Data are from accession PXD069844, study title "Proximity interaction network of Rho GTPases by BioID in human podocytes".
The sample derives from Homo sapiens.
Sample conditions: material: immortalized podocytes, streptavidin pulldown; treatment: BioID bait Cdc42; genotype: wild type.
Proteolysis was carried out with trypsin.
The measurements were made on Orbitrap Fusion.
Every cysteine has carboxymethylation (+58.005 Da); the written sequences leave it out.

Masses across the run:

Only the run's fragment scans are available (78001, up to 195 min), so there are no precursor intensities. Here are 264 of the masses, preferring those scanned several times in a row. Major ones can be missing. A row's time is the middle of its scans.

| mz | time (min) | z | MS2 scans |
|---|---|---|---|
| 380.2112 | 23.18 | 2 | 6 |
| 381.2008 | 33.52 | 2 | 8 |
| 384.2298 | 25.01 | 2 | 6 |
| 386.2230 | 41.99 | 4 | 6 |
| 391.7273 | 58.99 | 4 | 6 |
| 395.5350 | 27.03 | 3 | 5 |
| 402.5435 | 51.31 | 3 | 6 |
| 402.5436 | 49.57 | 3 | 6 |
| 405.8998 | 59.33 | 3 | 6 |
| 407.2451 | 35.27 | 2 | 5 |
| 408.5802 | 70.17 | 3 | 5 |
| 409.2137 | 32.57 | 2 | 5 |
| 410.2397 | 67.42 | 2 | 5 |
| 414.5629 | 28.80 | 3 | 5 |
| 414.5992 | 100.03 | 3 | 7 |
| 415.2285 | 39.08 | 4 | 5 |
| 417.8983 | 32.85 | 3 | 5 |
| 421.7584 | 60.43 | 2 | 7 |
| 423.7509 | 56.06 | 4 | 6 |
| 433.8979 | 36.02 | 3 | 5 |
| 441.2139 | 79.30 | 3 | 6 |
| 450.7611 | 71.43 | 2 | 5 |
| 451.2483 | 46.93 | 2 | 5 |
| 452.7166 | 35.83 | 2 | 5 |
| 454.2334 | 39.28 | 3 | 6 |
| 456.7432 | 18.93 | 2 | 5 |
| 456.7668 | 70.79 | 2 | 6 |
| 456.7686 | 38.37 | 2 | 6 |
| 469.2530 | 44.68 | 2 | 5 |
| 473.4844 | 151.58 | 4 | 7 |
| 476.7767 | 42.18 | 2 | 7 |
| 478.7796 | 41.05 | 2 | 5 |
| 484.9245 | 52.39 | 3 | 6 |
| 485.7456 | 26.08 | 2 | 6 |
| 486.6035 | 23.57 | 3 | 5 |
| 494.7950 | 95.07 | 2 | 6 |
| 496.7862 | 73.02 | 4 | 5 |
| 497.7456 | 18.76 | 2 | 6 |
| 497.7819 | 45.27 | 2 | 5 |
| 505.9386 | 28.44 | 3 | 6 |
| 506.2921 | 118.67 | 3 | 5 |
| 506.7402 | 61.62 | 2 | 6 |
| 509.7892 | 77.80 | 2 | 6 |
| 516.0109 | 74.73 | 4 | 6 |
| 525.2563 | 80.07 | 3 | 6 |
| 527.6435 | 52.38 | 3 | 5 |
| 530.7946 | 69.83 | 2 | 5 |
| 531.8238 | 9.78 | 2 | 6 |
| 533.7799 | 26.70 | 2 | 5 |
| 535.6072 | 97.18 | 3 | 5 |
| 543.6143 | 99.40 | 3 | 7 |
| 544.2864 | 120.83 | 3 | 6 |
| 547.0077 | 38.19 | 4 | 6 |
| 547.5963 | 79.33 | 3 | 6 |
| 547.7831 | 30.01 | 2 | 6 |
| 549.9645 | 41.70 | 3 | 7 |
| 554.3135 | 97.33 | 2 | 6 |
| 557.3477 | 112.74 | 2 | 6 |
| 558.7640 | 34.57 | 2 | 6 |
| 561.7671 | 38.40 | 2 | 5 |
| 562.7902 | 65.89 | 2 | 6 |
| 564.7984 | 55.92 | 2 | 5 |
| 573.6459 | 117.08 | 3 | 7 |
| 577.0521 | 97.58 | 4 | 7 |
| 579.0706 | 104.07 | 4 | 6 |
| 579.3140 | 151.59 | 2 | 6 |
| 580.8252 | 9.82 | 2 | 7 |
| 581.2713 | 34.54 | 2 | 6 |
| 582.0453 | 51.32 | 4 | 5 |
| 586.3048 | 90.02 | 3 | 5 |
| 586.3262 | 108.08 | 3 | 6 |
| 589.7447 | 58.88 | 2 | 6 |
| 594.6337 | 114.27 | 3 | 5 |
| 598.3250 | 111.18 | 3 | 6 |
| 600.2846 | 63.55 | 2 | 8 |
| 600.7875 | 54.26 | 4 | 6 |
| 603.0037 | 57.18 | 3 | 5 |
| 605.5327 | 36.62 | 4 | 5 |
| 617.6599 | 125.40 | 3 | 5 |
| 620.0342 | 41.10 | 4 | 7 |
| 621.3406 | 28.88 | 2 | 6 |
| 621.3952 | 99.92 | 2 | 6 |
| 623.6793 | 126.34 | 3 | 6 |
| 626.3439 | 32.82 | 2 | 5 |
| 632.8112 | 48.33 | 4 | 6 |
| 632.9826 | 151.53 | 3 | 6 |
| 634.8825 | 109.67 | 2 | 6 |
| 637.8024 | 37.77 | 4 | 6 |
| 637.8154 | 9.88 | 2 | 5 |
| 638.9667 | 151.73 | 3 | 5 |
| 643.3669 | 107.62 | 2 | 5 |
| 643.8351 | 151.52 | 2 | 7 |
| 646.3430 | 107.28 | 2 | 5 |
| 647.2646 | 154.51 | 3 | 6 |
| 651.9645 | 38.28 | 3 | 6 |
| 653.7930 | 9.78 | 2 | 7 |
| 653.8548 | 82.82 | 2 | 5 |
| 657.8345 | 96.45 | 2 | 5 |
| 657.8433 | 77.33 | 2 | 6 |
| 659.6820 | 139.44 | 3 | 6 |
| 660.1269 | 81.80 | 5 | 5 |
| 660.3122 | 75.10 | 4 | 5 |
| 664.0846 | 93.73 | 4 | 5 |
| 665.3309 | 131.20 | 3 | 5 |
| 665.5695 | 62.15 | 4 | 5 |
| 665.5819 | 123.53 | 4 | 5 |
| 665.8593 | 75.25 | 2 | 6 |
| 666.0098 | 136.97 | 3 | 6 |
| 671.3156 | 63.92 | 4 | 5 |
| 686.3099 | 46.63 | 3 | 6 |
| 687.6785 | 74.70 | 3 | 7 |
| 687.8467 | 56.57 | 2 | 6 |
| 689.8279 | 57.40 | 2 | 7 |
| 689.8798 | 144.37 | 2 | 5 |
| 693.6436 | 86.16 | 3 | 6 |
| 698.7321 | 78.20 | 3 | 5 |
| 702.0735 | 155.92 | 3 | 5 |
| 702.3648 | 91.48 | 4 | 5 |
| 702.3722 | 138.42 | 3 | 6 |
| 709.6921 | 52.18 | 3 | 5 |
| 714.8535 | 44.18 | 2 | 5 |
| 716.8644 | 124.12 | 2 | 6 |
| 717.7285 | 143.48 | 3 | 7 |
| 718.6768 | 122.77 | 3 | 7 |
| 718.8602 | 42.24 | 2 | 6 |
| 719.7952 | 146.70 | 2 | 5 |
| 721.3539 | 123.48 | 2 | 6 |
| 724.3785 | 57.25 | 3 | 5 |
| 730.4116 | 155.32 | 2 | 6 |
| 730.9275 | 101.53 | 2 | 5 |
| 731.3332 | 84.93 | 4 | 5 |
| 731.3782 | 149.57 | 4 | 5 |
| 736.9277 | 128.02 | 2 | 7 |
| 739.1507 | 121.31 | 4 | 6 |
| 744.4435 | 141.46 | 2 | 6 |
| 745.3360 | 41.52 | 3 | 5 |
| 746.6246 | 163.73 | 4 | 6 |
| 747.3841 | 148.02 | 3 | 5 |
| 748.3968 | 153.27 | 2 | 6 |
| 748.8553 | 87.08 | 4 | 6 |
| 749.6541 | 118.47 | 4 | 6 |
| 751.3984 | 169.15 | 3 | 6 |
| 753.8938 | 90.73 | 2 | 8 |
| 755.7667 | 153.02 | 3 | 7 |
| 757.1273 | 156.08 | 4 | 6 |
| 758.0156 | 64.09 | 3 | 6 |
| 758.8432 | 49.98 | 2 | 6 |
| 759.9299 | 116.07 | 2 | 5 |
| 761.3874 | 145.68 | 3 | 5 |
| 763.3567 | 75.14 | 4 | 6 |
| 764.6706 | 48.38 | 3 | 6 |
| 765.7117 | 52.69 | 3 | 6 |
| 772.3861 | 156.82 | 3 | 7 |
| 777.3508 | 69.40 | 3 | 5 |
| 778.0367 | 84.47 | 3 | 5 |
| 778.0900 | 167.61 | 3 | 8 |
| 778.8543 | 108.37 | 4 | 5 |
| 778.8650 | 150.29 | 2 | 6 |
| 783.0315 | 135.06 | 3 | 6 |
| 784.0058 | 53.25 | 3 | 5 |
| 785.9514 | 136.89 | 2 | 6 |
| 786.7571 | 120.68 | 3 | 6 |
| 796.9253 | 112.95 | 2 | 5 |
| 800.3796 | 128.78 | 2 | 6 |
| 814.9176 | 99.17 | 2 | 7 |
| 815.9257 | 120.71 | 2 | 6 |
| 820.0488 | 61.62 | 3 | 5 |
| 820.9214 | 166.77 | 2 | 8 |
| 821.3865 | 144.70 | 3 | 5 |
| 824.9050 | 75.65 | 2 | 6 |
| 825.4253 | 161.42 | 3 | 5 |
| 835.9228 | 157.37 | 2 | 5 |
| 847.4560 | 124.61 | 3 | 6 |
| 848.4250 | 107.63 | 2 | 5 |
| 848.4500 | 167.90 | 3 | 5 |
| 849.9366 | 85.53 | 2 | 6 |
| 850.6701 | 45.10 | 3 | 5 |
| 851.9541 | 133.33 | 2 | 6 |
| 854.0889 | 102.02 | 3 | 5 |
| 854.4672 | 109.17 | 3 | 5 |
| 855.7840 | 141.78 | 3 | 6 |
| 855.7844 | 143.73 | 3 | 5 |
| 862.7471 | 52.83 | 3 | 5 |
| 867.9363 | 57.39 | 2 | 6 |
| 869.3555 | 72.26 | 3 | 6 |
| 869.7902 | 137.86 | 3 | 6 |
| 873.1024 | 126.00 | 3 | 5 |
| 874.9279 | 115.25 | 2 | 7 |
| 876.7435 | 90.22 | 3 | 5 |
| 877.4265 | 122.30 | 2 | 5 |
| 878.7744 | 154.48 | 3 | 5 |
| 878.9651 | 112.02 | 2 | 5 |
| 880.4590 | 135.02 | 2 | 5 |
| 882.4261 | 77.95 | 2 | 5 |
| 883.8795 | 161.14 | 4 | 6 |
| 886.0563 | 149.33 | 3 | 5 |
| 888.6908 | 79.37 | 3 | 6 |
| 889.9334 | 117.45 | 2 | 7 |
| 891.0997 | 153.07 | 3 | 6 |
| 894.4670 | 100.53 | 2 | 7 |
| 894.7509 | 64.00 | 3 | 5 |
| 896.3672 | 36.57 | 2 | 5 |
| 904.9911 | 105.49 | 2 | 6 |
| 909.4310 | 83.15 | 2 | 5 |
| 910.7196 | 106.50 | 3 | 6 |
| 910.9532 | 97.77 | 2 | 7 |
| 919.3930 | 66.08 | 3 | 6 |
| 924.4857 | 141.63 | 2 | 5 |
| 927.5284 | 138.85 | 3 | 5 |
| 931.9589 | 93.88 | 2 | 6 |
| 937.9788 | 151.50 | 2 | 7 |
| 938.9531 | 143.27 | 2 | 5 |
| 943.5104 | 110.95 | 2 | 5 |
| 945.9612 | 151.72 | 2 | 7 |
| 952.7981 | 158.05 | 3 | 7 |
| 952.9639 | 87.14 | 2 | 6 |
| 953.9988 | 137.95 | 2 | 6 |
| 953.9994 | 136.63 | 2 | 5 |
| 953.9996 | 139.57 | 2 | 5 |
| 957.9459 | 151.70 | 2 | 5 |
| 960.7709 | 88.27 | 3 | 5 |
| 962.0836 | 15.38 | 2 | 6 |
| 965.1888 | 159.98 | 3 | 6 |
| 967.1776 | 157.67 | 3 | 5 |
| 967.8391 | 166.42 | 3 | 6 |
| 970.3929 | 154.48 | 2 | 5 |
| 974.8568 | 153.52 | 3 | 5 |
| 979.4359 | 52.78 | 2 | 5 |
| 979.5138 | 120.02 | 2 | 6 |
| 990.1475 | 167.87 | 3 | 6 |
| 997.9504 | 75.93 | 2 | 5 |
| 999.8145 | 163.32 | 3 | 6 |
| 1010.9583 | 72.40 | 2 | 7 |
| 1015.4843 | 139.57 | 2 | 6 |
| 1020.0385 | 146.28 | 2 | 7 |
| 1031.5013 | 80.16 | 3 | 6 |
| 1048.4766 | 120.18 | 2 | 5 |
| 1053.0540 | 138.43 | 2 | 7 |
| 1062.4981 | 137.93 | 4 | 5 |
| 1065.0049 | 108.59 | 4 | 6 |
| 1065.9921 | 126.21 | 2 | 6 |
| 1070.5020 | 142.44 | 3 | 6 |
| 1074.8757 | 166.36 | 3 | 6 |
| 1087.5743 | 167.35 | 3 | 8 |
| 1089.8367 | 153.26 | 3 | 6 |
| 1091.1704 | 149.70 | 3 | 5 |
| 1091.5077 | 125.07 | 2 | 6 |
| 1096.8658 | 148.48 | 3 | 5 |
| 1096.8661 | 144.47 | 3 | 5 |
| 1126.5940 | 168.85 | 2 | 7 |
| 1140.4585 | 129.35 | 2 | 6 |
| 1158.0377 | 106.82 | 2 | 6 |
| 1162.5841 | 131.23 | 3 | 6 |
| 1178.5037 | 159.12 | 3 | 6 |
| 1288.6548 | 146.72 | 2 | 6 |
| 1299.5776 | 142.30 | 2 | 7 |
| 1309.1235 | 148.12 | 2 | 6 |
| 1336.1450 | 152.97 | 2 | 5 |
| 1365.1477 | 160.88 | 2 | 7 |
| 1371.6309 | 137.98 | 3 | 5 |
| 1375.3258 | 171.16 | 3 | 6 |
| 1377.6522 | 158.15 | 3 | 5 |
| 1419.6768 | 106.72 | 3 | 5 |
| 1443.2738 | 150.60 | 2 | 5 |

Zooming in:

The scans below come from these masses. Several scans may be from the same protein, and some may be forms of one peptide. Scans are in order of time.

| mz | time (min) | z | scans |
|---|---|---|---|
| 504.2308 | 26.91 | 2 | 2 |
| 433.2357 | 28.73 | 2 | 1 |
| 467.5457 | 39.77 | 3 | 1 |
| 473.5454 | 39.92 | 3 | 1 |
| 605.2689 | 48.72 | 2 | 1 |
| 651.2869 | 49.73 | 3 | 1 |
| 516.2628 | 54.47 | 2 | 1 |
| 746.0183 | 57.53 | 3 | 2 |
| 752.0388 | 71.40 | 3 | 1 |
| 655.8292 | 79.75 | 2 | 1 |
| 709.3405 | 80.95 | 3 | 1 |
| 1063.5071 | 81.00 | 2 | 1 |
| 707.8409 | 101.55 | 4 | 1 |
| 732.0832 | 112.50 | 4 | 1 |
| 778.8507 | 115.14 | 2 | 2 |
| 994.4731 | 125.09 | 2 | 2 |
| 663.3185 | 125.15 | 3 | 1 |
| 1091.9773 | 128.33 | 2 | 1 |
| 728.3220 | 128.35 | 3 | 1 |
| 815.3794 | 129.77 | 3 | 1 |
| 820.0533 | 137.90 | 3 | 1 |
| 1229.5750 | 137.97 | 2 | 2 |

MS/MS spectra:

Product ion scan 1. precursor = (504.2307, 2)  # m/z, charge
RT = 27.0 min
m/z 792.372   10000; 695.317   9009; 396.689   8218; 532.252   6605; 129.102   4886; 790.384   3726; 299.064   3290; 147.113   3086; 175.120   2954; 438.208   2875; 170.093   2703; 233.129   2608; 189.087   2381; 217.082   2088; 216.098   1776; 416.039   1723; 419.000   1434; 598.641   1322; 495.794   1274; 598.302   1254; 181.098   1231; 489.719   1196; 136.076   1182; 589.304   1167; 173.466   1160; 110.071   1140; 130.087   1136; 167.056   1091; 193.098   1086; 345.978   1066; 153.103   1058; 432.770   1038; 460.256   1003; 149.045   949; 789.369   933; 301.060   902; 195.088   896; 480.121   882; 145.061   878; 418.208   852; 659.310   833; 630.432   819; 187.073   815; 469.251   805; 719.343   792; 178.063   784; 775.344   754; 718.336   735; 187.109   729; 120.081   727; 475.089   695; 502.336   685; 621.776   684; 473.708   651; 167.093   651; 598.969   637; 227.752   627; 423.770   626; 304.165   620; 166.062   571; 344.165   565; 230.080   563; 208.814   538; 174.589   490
Ranking:
* GGTPYNNER (0.99)
Fragment ions:
792.37: y6+
695.32: y5+
396.69: y6++
532.25: y4+
175.12: y1+
438.21: y7-H2O++
216.10: b3+
136.08: Y immonium
418.21: y3+
775.34: y6-NH3+
304.17: y2+

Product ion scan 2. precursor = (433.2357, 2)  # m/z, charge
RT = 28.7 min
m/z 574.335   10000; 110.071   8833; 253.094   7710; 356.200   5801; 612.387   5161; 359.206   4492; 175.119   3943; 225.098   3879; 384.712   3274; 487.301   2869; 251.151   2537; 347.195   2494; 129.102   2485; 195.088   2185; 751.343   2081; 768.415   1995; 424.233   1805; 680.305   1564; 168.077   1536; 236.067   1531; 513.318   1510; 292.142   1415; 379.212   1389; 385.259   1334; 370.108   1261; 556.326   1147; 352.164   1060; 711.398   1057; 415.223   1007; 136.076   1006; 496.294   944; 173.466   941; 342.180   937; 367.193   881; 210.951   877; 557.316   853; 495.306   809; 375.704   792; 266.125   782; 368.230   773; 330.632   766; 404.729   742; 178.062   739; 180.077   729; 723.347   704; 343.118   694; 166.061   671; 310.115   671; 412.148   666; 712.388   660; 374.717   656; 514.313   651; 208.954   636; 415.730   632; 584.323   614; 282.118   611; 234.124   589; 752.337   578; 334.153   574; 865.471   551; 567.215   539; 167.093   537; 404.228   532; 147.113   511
Ranking:
* PGHSKPSR (0.99)
Fragment ions:
574.34: y5+
110.07: H immonium
356.20: y6++
359.21: y3+
175.12: y1+
225.10: HS internal
384.71: y7++
487.30: y4+
347.20: y6-H2O++
195.09: GH internal
768.42: y7+
424.23: p-H2O++
292.14: b3+
556.33: y5-H2O+
711.40: y6+
342.18: y3-NH3+
375.70: y7-H2O++
865.47: p+
167.09: GH-CO internal

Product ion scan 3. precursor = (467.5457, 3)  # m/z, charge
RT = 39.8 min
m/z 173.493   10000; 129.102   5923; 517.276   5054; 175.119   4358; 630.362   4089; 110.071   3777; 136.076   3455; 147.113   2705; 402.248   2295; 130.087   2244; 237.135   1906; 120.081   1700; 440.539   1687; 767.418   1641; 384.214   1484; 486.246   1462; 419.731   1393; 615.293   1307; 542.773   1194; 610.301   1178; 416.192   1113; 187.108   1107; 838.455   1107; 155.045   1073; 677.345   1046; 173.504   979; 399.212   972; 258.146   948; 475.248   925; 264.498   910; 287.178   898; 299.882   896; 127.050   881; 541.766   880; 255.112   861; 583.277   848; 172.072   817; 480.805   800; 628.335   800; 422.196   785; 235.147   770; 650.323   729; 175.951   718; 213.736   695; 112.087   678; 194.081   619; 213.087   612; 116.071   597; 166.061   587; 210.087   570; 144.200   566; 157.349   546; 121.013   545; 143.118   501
Ranking:
* GNM(ox)DEAHIDQVR (0.99)
Fragment ions:
517.28: y4+
175.12: y1+
630.36: y5+
110.07: H immonium
402.25: y3+
767.42: y6+
384.21: y6++
419.73: y7++
838.46: y7+
155.05: b2-NH3+
475.25: y8-H2O++
541.77: y9++
255.11: b3-CH4SO+
172.07: b2+
112.09: R-NH3 immonium

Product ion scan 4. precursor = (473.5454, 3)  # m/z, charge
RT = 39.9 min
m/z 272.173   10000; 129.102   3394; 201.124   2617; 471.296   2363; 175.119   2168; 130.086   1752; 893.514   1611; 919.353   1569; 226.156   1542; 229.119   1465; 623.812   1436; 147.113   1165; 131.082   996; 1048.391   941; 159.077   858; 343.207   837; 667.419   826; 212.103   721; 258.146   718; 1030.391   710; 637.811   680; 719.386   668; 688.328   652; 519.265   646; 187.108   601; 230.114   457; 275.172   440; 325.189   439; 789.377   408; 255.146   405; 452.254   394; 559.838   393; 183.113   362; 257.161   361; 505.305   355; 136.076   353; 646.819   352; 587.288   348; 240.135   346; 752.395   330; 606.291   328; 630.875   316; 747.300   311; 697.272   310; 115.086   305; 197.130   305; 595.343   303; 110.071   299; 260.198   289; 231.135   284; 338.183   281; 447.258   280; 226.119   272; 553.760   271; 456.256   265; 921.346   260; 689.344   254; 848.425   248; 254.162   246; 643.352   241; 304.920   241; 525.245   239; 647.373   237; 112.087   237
Ranking:
* VEGDNCEVKDPR (0.40)
* none of these (0.60)
Fragment ions:
272.17: y2+
201.12: a2+
175.12: y1+
229.12: b2+
258.15: y4++
255.15: y2-NH3+
254.16: y2-H2O+
112.09: R-NH3 immonium
Probably co-isolated: ASAAPKPEPVPVQK [z=3] - y1+ 147.11, b2+ 159.08, b3+ 230.11, y2+ 275.17, y4+ 471.30, b8+ 752.40, y8+ 893.51

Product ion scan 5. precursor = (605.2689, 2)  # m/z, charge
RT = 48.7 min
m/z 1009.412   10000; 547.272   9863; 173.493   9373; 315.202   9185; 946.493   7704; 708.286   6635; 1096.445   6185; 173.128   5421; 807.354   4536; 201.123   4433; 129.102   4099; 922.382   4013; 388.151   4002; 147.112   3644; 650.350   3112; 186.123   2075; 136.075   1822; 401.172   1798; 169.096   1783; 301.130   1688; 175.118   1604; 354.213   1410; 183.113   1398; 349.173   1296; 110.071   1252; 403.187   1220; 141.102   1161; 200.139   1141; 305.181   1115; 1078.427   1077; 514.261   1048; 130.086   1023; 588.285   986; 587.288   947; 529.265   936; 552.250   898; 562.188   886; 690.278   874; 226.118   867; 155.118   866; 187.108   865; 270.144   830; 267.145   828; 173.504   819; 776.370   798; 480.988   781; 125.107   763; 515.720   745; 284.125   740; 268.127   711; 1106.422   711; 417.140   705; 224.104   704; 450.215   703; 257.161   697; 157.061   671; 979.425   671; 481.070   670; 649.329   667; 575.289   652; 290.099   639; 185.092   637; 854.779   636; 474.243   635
Ranking:
* LSSDVCPTSDK (0.99)
Fragment ions:
1009.41: y9+
547.27: y5+
708.29: y6+
1096.45: y10+
173.13: a2+
807.35: y7+
201.12: b2+
129.10: y1-H2O+
922.38: y8+
147.11: y1+
183.11: b2-H2O+
349.17: y3+
1078.43: y10-H2O+
130.09: y1-NH3+
529.27: y5-H2O+
690.28: y6-H2O+
270.14: b3-H2O+
450.22: y4+
290.10: SSD internal

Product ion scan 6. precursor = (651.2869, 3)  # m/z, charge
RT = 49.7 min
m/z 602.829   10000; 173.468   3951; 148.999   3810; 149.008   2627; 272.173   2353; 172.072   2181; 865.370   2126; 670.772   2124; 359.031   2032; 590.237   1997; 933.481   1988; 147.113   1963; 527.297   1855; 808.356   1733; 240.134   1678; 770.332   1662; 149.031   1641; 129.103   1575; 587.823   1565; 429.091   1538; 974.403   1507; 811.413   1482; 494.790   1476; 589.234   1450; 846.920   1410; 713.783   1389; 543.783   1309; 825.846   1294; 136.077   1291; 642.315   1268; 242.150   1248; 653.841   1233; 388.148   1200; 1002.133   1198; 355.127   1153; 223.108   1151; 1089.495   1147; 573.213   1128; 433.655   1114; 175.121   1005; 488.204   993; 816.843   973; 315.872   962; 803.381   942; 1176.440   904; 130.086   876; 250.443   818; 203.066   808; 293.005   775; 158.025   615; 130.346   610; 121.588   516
Ranking:
* GNIQLSYSDGDDCGHGKK (0.90)
Fragment ions:
172.07: b2+
147.11: y1+
770.33: y14++
129.10: y1-H2O+
974.40: y9+
713.78: y13++
825.85: y15-NH3++
136.08: Y immonium
130.09: y1-NH3+

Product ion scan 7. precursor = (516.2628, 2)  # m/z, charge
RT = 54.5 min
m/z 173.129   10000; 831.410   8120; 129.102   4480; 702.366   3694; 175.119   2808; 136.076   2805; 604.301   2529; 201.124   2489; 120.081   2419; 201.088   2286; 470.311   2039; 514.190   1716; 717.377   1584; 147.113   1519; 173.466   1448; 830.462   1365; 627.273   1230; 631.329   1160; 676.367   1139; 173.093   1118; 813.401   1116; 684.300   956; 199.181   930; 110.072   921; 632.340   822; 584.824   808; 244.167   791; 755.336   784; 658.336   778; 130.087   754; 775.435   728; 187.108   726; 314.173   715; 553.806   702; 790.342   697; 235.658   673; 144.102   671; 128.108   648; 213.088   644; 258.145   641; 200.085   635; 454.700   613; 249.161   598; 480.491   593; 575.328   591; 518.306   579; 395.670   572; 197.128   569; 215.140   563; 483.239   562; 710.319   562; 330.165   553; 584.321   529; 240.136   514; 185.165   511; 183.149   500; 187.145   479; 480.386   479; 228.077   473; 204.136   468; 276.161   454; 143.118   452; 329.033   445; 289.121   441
Ranking:
* TVEACPVVR (0.99)
Fragment ions:
173.13: a2+
831.41: y7+
702.37: y6+
175.12: y1+
201.12: b2+
470.31: y4+
631.33: y5+
813.40: y7-H2O+
235.66: y4++
330.17: b3+

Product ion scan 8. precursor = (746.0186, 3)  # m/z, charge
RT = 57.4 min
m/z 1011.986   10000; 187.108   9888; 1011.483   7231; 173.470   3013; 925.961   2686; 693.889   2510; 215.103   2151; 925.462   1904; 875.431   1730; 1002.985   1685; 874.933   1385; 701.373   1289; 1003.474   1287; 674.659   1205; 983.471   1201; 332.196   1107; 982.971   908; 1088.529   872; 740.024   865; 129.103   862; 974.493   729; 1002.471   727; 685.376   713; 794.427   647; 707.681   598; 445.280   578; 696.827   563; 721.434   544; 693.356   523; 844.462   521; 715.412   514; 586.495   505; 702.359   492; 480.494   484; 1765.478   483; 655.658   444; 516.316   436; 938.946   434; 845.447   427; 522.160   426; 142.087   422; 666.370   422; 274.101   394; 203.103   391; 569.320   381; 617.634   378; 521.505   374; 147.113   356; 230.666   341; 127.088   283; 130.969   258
Ranking:
* DVGDTCSVGKKDEEQAALGQK (0.99)
Fragment ions:
1011.99: y19++ isotope
187.11: a2+
1011.48: y19++
925.96: y17++ isotope
215.10: b2+
925.46: y17++
875.43: y16++ isotope
874.93: y16++
701.37: y13++
674.66: y19+++
983.47: y18++ isotope
332.20: y3+
982.97: y18++
1088.53: y10+
740.02: p-H2O+++
129.10: y1-H2O+
1002.47: y19-H2O++
794.43: y15++
707.68: y20+++
445.28: y4+
844.46: y8+
715.41: y7+
516.32: y5+
147.11: y1+

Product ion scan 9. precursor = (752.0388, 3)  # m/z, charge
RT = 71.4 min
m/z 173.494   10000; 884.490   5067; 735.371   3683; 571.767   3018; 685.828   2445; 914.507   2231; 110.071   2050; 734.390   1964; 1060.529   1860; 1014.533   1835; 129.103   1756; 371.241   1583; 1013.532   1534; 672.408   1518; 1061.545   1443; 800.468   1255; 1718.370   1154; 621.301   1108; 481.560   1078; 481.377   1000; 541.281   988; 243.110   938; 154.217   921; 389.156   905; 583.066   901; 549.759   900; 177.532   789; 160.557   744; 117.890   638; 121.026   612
Ranking:
* KGVSTLCEEHVEPETTLPAR (0.60)
* none of these (0.40)
Fragment ions:
884.49: y8+
571.77: b10++
685.83: b12++
110.07: H immonium
1014.53: y9+ isotope
1013.53: y9+
621.30: b11++

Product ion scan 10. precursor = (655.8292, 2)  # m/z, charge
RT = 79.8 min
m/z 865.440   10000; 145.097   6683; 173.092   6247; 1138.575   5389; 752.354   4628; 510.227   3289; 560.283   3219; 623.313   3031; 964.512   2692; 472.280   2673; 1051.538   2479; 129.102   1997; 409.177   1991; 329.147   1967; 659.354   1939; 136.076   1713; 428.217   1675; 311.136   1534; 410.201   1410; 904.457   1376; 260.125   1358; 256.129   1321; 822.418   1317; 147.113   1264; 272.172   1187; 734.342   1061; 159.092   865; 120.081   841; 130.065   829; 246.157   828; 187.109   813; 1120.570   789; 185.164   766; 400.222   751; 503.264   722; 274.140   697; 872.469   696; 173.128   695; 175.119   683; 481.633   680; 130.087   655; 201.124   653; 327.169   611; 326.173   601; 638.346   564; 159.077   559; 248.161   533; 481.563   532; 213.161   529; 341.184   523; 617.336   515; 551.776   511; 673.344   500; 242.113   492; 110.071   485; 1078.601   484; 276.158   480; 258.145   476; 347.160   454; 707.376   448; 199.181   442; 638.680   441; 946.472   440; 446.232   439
Ranking:
* TASSVIELTCTK (0.99)
Fragment ions:
865.44: y7+
145.10: a2+
173.09: b2+
1138.58: y10+
752.35: y6+
510.23: y4+
623.31: y5+
964.51: y8+
1051.54: y9+
129.10: y1-H2O+
409.18: y3+
329.15: b4-H2O+
428.22: b5-H2O+
260.13: b3+
256.13: SSV-H2O internal
147.11: y1+
734.34: y6-H2O+
187.11: SV internal
1120.57: y10-H2O+
185.16: VI-CO internal
274.14: SSV internal
130.09: y1-NH3+
159.08: AS internal
248.16: y2+
213.16: VI internal
242.11: b3-H2O+
347.16: b4+
446.23: b5+
Probably co-isolated: NAHSATTWSGQYVGGAEAR [z=3] - y1+ 175.12, y2+ 246.16, y5+ 503.26, y6+ 560.28, y7+ 659.35, y8+ 822.42

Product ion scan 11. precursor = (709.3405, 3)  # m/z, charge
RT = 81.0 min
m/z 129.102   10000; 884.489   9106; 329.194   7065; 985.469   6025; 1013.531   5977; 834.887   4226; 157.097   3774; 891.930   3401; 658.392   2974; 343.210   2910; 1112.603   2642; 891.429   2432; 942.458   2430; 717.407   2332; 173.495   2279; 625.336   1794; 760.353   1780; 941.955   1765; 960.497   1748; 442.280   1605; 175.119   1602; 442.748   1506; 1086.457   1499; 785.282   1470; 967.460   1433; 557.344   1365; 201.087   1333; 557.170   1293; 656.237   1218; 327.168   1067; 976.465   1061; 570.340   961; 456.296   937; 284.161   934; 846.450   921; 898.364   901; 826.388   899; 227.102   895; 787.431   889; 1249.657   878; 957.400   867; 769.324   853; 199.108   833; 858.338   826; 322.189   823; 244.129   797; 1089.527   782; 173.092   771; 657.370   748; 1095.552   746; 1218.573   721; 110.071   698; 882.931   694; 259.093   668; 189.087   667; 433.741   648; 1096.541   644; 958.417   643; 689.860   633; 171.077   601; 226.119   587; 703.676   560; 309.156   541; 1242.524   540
Ranking:
* GVSTLCEEHVEPETTLPAR (0.99)
Fragment ions:
129.10: a2+
884.49: y8+
985.47: y17++
1013.53: y9+
834.89: y14++
157.10: b2+
891.93: y15++ isotope
658.39: y6+
343.21: y3+
1112.60: y10+
891.43: y15++
942.46: y16++ isotope
625.34: y11++
941.96: y16++
175.12: y1+
442.75: y8++
967.46: b18-H2O++
557.34: y5+
557.17: CEEH internal
327.17: b4-H2O+
976.47: b18++
456.30: y4+
227.10: EP internal
787.43: y7+
1249.66: y11+
199.11: EP-CO internal
244.13: b3+
110.07: H immonium
259.09: EE internal
189.09: ST internal
433.74: y8-H2O++
689.86: y12++
171.08: ST-H2O internal
226.12: b3-H2O+
703.68: p-NH3+++
1242.52: b11+

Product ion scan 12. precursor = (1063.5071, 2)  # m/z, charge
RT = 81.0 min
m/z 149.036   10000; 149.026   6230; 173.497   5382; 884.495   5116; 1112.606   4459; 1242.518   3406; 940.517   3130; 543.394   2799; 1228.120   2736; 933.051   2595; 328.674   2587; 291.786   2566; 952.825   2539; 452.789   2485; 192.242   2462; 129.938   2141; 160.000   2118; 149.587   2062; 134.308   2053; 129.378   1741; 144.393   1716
The same neutral mass as scan 11, at another charge and at about the same time. Shared peaks include that scan's b11+, y8+ and y10+.
Ranking:
* GVSTLCEEHVEPETTLPAR (0.60)
* none of these (0.40)
Fragment ions:
884.50: y8+
1112.61: y10+
1242.52: b11+

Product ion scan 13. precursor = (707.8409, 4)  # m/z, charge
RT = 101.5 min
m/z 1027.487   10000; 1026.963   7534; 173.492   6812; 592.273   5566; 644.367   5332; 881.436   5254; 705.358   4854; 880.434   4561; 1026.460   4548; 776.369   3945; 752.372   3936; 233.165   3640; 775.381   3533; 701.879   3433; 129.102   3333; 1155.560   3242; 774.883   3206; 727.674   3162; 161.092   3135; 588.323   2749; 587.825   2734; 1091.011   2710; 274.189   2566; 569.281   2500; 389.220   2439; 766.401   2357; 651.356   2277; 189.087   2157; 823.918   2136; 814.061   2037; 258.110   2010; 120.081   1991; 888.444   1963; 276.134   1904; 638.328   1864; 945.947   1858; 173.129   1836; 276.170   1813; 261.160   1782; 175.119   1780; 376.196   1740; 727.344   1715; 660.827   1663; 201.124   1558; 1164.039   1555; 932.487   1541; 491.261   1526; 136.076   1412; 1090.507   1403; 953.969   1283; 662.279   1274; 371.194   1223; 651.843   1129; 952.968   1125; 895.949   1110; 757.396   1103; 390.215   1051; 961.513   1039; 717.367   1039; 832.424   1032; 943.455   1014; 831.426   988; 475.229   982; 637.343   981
Ranking:
* TSSIIFKCDEDEDIGRPQVFSEVR (0.99)
Fragment ions:
1026.96: y17++ isotope
644.37: y11++
1026.46: y17++
776.37: y19+++
701.88: y12++
727.67: y18+++ isotope
161.09: a2+
588.32: y10++ isotope
587.83: y10++
1091.01: y18++ isotope
274.19: y2+
766.40: y13++
189.09: b2+
823.92: y14++
814.06: y20+++
258.11: b3-H2O+
120.08: F immonium
888.44: y15++
945.95: y16++
175.12: y1+
727.34: y18+++
660.83: y22++++
1164.04: y19++
1090.51: y18++
371.19: b4-H2O+
757.40: y13-H2O++
961.51: y8+
943.46: p+++
637.34: y5+

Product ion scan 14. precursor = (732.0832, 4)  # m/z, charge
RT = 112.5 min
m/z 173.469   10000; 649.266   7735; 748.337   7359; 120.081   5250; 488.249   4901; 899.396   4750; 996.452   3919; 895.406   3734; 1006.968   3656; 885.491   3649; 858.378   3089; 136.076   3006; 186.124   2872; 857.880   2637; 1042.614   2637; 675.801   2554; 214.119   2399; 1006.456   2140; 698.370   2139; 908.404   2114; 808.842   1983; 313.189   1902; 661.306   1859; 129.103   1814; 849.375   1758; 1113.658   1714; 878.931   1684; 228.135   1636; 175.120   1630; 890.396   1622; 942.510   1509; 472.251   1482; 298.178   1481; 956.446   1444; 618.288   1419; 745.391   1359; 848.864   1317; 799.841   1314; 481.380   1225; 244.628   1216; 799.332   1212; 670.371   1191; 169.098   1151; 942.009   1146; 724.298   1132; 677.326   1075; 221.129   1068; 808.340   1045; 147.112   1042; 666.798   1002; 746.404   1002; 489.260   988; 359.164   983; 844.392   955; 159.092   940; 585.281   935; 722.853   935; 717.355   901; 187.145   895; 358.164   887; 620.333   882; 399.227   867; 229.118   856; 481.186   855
Ranking:
* EEAGKLDFCDGHSPAVTITFVCPSER via the M+1 peak (0.90)
Fragment ions:
649.27: y5+
748.34: y6+
120.08: F immonium
488.25: y4+
899.40: b17-H2O++
996.45: y8+
895.41: y7+
1006.97: b19-NH3++
858.38: b16++ isotope
186.12: GK internal
857.88: b16++
1006.46: b19-H2O++
908.40: b17++
808.84: b15++ isotope
849.38: b16-NH3++
175.12: y1+
848.86: b16-H2O++
799.84: b15-NH3++
244.63: y4++
799.33: b15-H2O++
169.10: PA internal
724.30: b13++
808.34: b15++
229.12: LD internal

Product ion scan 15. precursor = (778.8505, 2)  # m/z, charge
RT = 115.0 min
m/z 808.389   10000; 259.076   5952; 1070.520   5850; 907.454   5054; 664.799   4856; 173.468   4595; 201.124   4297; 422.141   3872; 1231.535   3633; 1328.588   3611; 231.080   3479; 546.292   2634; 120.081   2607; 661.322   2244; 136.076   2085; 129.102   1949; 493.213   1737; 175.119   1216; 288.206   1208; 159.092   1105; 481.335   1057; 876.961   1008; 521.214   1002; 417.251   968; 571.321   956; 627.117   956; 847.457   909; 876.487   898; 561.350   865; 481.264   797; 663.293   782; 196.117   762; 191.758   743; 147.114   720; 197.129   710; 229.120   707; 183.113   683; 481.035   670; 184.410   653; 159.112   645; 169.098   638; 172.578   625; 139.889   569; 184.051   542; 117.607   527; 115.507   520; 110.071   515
Ranking:
* EVPCYVFDEELR (0.99)
Fragment ions:
808.39: y6+
259.08: PC internal
1070.52: y8+
907.45: y7+
664.80: y10++
201.12: a2+
422.14: PCY internal
1231.54: y9+
1328.59: y10+
231.08: PC-CO internal
546.29: y4+
120.08: F immonium
661.32: y5+
136.08: Y immonium
175.12: y1+
288.21: y2+
417.25: y3+
197.13: VP internal
229.12: b2+

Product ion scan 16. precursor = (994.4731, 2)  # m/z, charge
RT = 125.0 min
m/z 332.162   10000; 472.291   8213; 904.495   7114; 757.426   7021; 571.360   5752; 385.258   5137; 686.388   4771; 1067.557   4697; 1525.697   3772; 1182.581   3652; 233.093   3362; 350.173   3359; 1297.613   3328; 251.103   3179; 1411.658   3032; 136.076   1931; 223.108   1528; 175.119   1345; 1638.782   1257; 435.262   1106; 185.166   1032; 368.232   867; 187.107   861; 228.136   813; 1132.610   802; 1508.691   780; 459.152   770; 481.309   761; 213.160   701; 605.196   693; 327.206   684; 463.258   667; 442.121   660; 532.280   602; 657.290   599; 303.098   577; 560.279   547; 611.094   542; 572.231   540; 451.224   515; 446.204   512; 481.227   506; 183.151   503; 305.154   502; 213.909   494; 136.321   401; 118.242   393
Ranking:
* YSVLNNDDYFADVSPLR (0.99)
Fragment ions:
332.16: b3-H2O+
472.29: y4+
904.50: y8+
757.43: y7+
571.36: y5+
385.26: y3+
686.39: y6+
1067.56: y9+
1525.70: y13+
1182.58: y10+
233.09: b2-H2O+
350.17: b3+
1297.61: y11+
251.10: b2+
1411.66: y12+
136.08: Y immonium
223.11: a2+
175.12: y1+
1638.78: y14+
435.26: a4+
185.17: VL-CO internal
368.23: y3-NH3+
187.11: SV internal
228.14: LN internal
459.15: NNDD internal
213.16: VL internal
327.21: VLN internal
463.26: b4+
560.28: b5-NH3+

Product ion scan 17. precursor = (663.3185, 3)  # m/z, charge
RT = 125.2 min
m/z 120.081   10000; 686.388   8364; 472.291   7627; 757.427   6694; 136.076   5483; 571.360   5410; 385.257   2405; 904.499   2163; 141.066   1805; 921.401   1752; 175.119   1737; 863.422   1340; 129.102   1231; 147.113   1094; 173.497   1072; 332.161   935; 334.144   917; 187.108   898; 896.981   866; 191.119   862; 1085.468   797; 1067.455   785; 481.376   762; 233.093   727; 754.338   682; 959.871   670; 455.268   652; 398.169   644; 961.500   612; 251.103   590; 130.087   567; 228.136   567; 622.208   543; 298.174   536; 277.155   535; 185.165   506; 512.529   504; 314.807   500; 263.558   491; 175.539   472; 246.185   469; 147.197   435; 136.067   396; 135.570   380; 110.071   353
Same neutral mass as scan 16, at another charge and at about the same time. Shared peaks include that scan's b2+, y1+, y3+, y4+, y5+, y6+, y7+ and y8+.
Ranking:
* YSVLNNDDYFADVSPLR (0.99)
Fragment ions:
120.08: F immonium
686.39: y6+
472.29: y4+
757.43: y7+
136.08: Y immonium
571.36: y5+
385.26: y3+
904.50: y8+
921.40: b8+
175.12: y1+
332.16: b3-H2O+
334.14: FAD internal
187.11: SV internal
1067.46: b9-NH3+
233.09: b2-H2O+
754.34: y13-H2O++
455.27: y4-NH3+
251.10: b2+
228.14: y4-NH3++

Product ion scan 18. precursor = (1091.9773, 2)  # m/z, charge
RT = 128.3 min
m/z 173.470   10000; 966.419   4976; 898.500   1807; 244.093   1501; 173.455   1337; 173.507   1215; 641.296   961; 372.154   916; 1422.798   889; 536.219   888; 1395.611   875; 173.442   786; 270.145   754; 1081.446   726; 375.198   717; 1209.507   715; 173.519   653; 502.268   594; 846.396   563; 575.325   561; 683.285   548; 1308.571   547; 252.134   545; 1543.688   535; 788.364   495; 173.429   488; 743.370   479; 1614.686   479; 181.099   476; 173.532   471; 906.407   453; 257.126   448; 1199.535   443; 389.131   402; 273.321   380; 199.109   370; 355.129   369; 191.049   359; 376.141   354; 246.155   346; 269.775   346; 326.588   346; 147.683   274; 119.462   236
Ranking:
* GAQDPTAFSVQDPWFCEAR (0.99)
Fragment ions:
966.42: y7+
641.30: b7+
372.15: b4+
536.22: y4+
1395.61: y11+
270.15: PTA internal
1081.45: y8+
375.20: y3+
1209.51: y9+
683.29: y5+
1308.57: y10+
252.13: PTA-H2O internal
788.36: b8+
906.41: y15++
257.13: b3+
1199.54: b12-H2O+
355.13: b4-NH3+
246.16: y2+

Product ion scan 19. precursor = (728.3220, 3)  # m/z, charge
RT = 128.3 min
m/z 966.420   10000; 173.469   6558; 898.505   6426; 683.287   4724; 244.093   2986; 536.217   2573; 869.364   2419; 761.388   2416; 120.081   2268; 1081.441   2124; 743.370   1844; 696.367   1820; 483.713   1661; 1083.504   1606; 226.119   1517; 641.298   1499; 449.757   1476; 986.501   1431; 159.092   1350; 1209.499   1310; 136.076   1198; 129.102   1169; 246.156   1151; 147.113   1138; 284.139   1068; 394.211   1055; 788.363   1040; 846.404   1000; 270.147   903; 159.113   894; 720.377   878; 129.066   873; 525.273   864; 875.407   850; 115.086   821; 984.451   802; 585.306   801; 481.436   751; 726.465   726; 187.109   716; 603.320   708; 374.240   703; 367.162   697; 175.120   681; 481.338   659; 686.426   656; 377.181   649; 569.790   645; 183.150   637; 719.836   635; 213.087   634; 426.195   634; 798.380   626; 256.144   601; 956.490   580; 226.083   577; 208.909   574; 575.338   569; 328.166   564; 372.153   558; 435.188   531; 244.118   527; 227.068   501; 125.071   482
The same neutral mass as scan 18, at another charge and at about the same time. The peaks in common include scan 18's b7+, b8+, y2+, y4+, y5+, y7+, y8+ and y9+.
Ranking:
* GAQDPTAFSVQDPWFCEAR (0.98)
Fragment ions:
966.42: y7+
683.29: y5+
536.22: y4+
869.36: y6+
120.08: F immonium
1081.44: y8+
483.71: y7++
641.30: b7+
159.09: W immonium
1209.50: y9+
246.16: y2+
788.36: b8+
270.15: PTA internal
129.07: b2+
175.12: y1+
372.15: b4+
435.19: y6++
Probably co-isolated: TPSFGISAPQVSIPDVNVNLK [z=3] - y1+ 147.11, y3+ 374.24, b6+ 603.32, y6+ 686.43, b8+ 761.39, y8+ 898.51, b10+ 986.50

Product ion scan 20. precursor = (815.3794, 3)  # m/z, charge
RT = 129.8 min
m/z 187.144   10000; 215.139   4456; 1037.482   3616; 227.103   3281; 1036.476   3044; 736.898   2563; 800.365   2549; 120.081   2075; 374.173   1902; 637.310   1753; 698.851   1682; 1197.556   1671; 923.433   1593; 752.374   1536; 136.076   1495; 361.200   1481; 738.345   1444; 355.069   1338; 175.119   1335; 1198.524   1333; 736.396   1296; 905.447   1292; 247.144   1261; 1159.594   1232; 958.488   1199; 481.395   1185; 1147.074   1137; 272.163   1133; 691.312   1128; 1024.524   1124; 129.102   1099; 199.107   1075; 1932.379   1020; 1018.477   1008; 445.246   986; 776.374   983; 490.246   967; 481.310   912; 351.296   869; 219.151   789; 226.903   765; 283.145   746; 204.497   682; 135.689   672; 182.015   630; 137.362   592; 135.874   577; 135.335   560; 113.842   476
Ranking:
* TLGTPEFVTATECVHYFEWR (0.90)
Fragment ions:
187.14: a2+
215.14: b2+
227.10: PE internal
1036.48: y16++
800.37: y5+
120.08: F immonium
374.17: PEF internal
637.31: y4+
923.43: y14++
136.08: Y immonium
361.20: y2+
175.12: y1+
247.14: FV internal
272.16: b3+
199.11: TP internal
1018.48: y7-H2O+
490.25: y3+
219.15: FV-CO internal

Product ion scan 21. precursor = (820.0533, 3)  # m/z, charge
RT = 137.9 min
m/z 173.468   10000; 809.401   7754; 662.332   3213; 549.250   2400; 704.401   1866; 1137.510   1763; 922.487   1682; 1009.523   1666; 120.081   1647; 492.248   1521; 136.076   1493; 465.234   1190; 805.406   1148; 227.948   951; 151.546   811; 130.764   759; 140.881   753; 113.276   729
Ranking:
* LSGAYLVDDSDPDTSLFINVCR (0.90)
Fragment ions:
809.40: y6+
662.33: y5+
549.25: y4+
704.40: b7+
922.49: y7+
1009.52: y8+
120.08: F immonium
492.25: b5+
136.08: Y immonium

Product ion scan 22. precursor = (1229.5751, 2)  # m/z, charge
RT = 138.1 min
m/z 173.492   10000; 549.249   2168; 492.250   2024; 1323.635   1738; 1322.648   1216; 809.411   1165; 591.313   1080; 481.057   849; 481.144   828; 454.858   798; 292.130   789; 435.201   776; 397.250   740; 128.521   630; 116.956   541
Same neutral mass as scan 21, in a different charge state and at about the same time. Shared peaks include scan 21's b5+, y4+ and y6+.
Ranking:
* LSGAYLVDDSDPDTSLFINVCR (0.60)
* none of these (0.40)
Fragment ions:
549.25: y4+
492.25: b5+
1322.65: y11+
809.41: y6+
292.13: GAY internal
435.20: y3+

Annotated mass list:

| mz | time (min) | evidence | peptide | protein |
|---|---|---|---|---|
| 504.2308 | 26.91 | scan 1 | GGTPYNNER | IGF2R |
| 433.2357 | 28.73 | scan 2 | PGHSKPSR | KNOP1 |
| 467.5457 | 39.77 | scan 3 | GNM(ox)DEAHIDQVR | KNOP1 |
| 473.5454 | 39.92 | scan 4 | VEGDNCEVKDPR (only a guess) | IGF2R, if the peptide is right |
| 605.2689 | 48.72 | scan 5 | LSSDVCPTSDK | IGF2R |
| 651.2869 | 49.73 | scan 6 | GNIQLSYSDGDDCGHGKK | IGF2R |
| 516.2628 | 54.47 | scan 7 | TVEACPVVR | IGF2R |
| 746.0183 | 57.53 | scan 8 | DVGDTCSVGKKDEEQAALGQK | KNOP1 |
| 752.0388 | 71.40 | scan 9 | KGVSTLCEEHVEPETTLPAR (uncertain) | KNOP1, if the peptide is right |
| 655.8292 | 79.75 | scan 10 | TASSVIELTCTK | IGF2R |
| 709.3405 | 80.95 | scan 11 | GVSTLCEEHVEPETTLPAR | KNOP1 |
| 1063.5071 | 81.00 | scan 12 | GVSTLCEEHVEPETTLPAR (uncertain) | KNOP1, if the peptide is right |
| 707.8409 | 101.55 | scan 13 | TSSIIFKCDEDEDIGRPQVFSEVR | IGF2R |
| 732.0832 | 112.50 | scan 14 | EEAGKLDFCDGHSPAVTITFVCPSER via the M+1 peak | IGF2R |
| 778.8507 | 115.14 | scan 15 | EVPCYVFDEELR | IGF2R |
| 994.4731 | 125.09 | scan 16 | YSVLNNDDYFADVSPLR | KNOP1 |
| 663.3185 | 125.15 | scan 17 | YSVLNNDDYFADVSPLR | KNOP1 |
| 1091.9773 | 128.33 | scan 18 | GAQDPTAFSVQDPWFCEAR | KNOP1 |
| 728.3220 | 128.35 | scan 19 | GAQDPTAFSVQDPWFCEAR | KNOP1 |
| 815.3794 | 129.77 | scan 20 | TLGTPEFVTATECVHYFEWR | IGF2R |
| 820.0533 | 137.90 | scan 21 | LSGAYLVDDSDPDTSLFINVCR | IGF2R |
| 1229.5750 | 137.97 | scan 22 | LSGAYLVDDSDPDTSLFINVCR (uncertain) | IGF2R, if the peptide is right |

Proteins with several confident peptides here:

- Scans 1, 5, 6, 7, 10, 13, 14, 15, 20 and 21: 10 peptides of Cation-independent mannose-6-phosphate receptor (IGF2R, P11717). These scans cover residues 137-156, 171-182, 192-213, 267-292, 560-577, 711-719, 1213-1221, 1265-1275, 1950-1973 and 2087-2098 of its 2491 residues. Scans 4 and 22 may belong here too.
- Scans 2, 3, 8, 11, 16, 17, 18 and 19: 6 peptides of Lysine-rich nucleolar protein 1 (KNOP1, Q1ED39). These scans cover residues 29-45, 73-91, 157-175, 179-199, 226-233 and 320-331 of its 458 residues. Scans 9 and 12 may belong here too.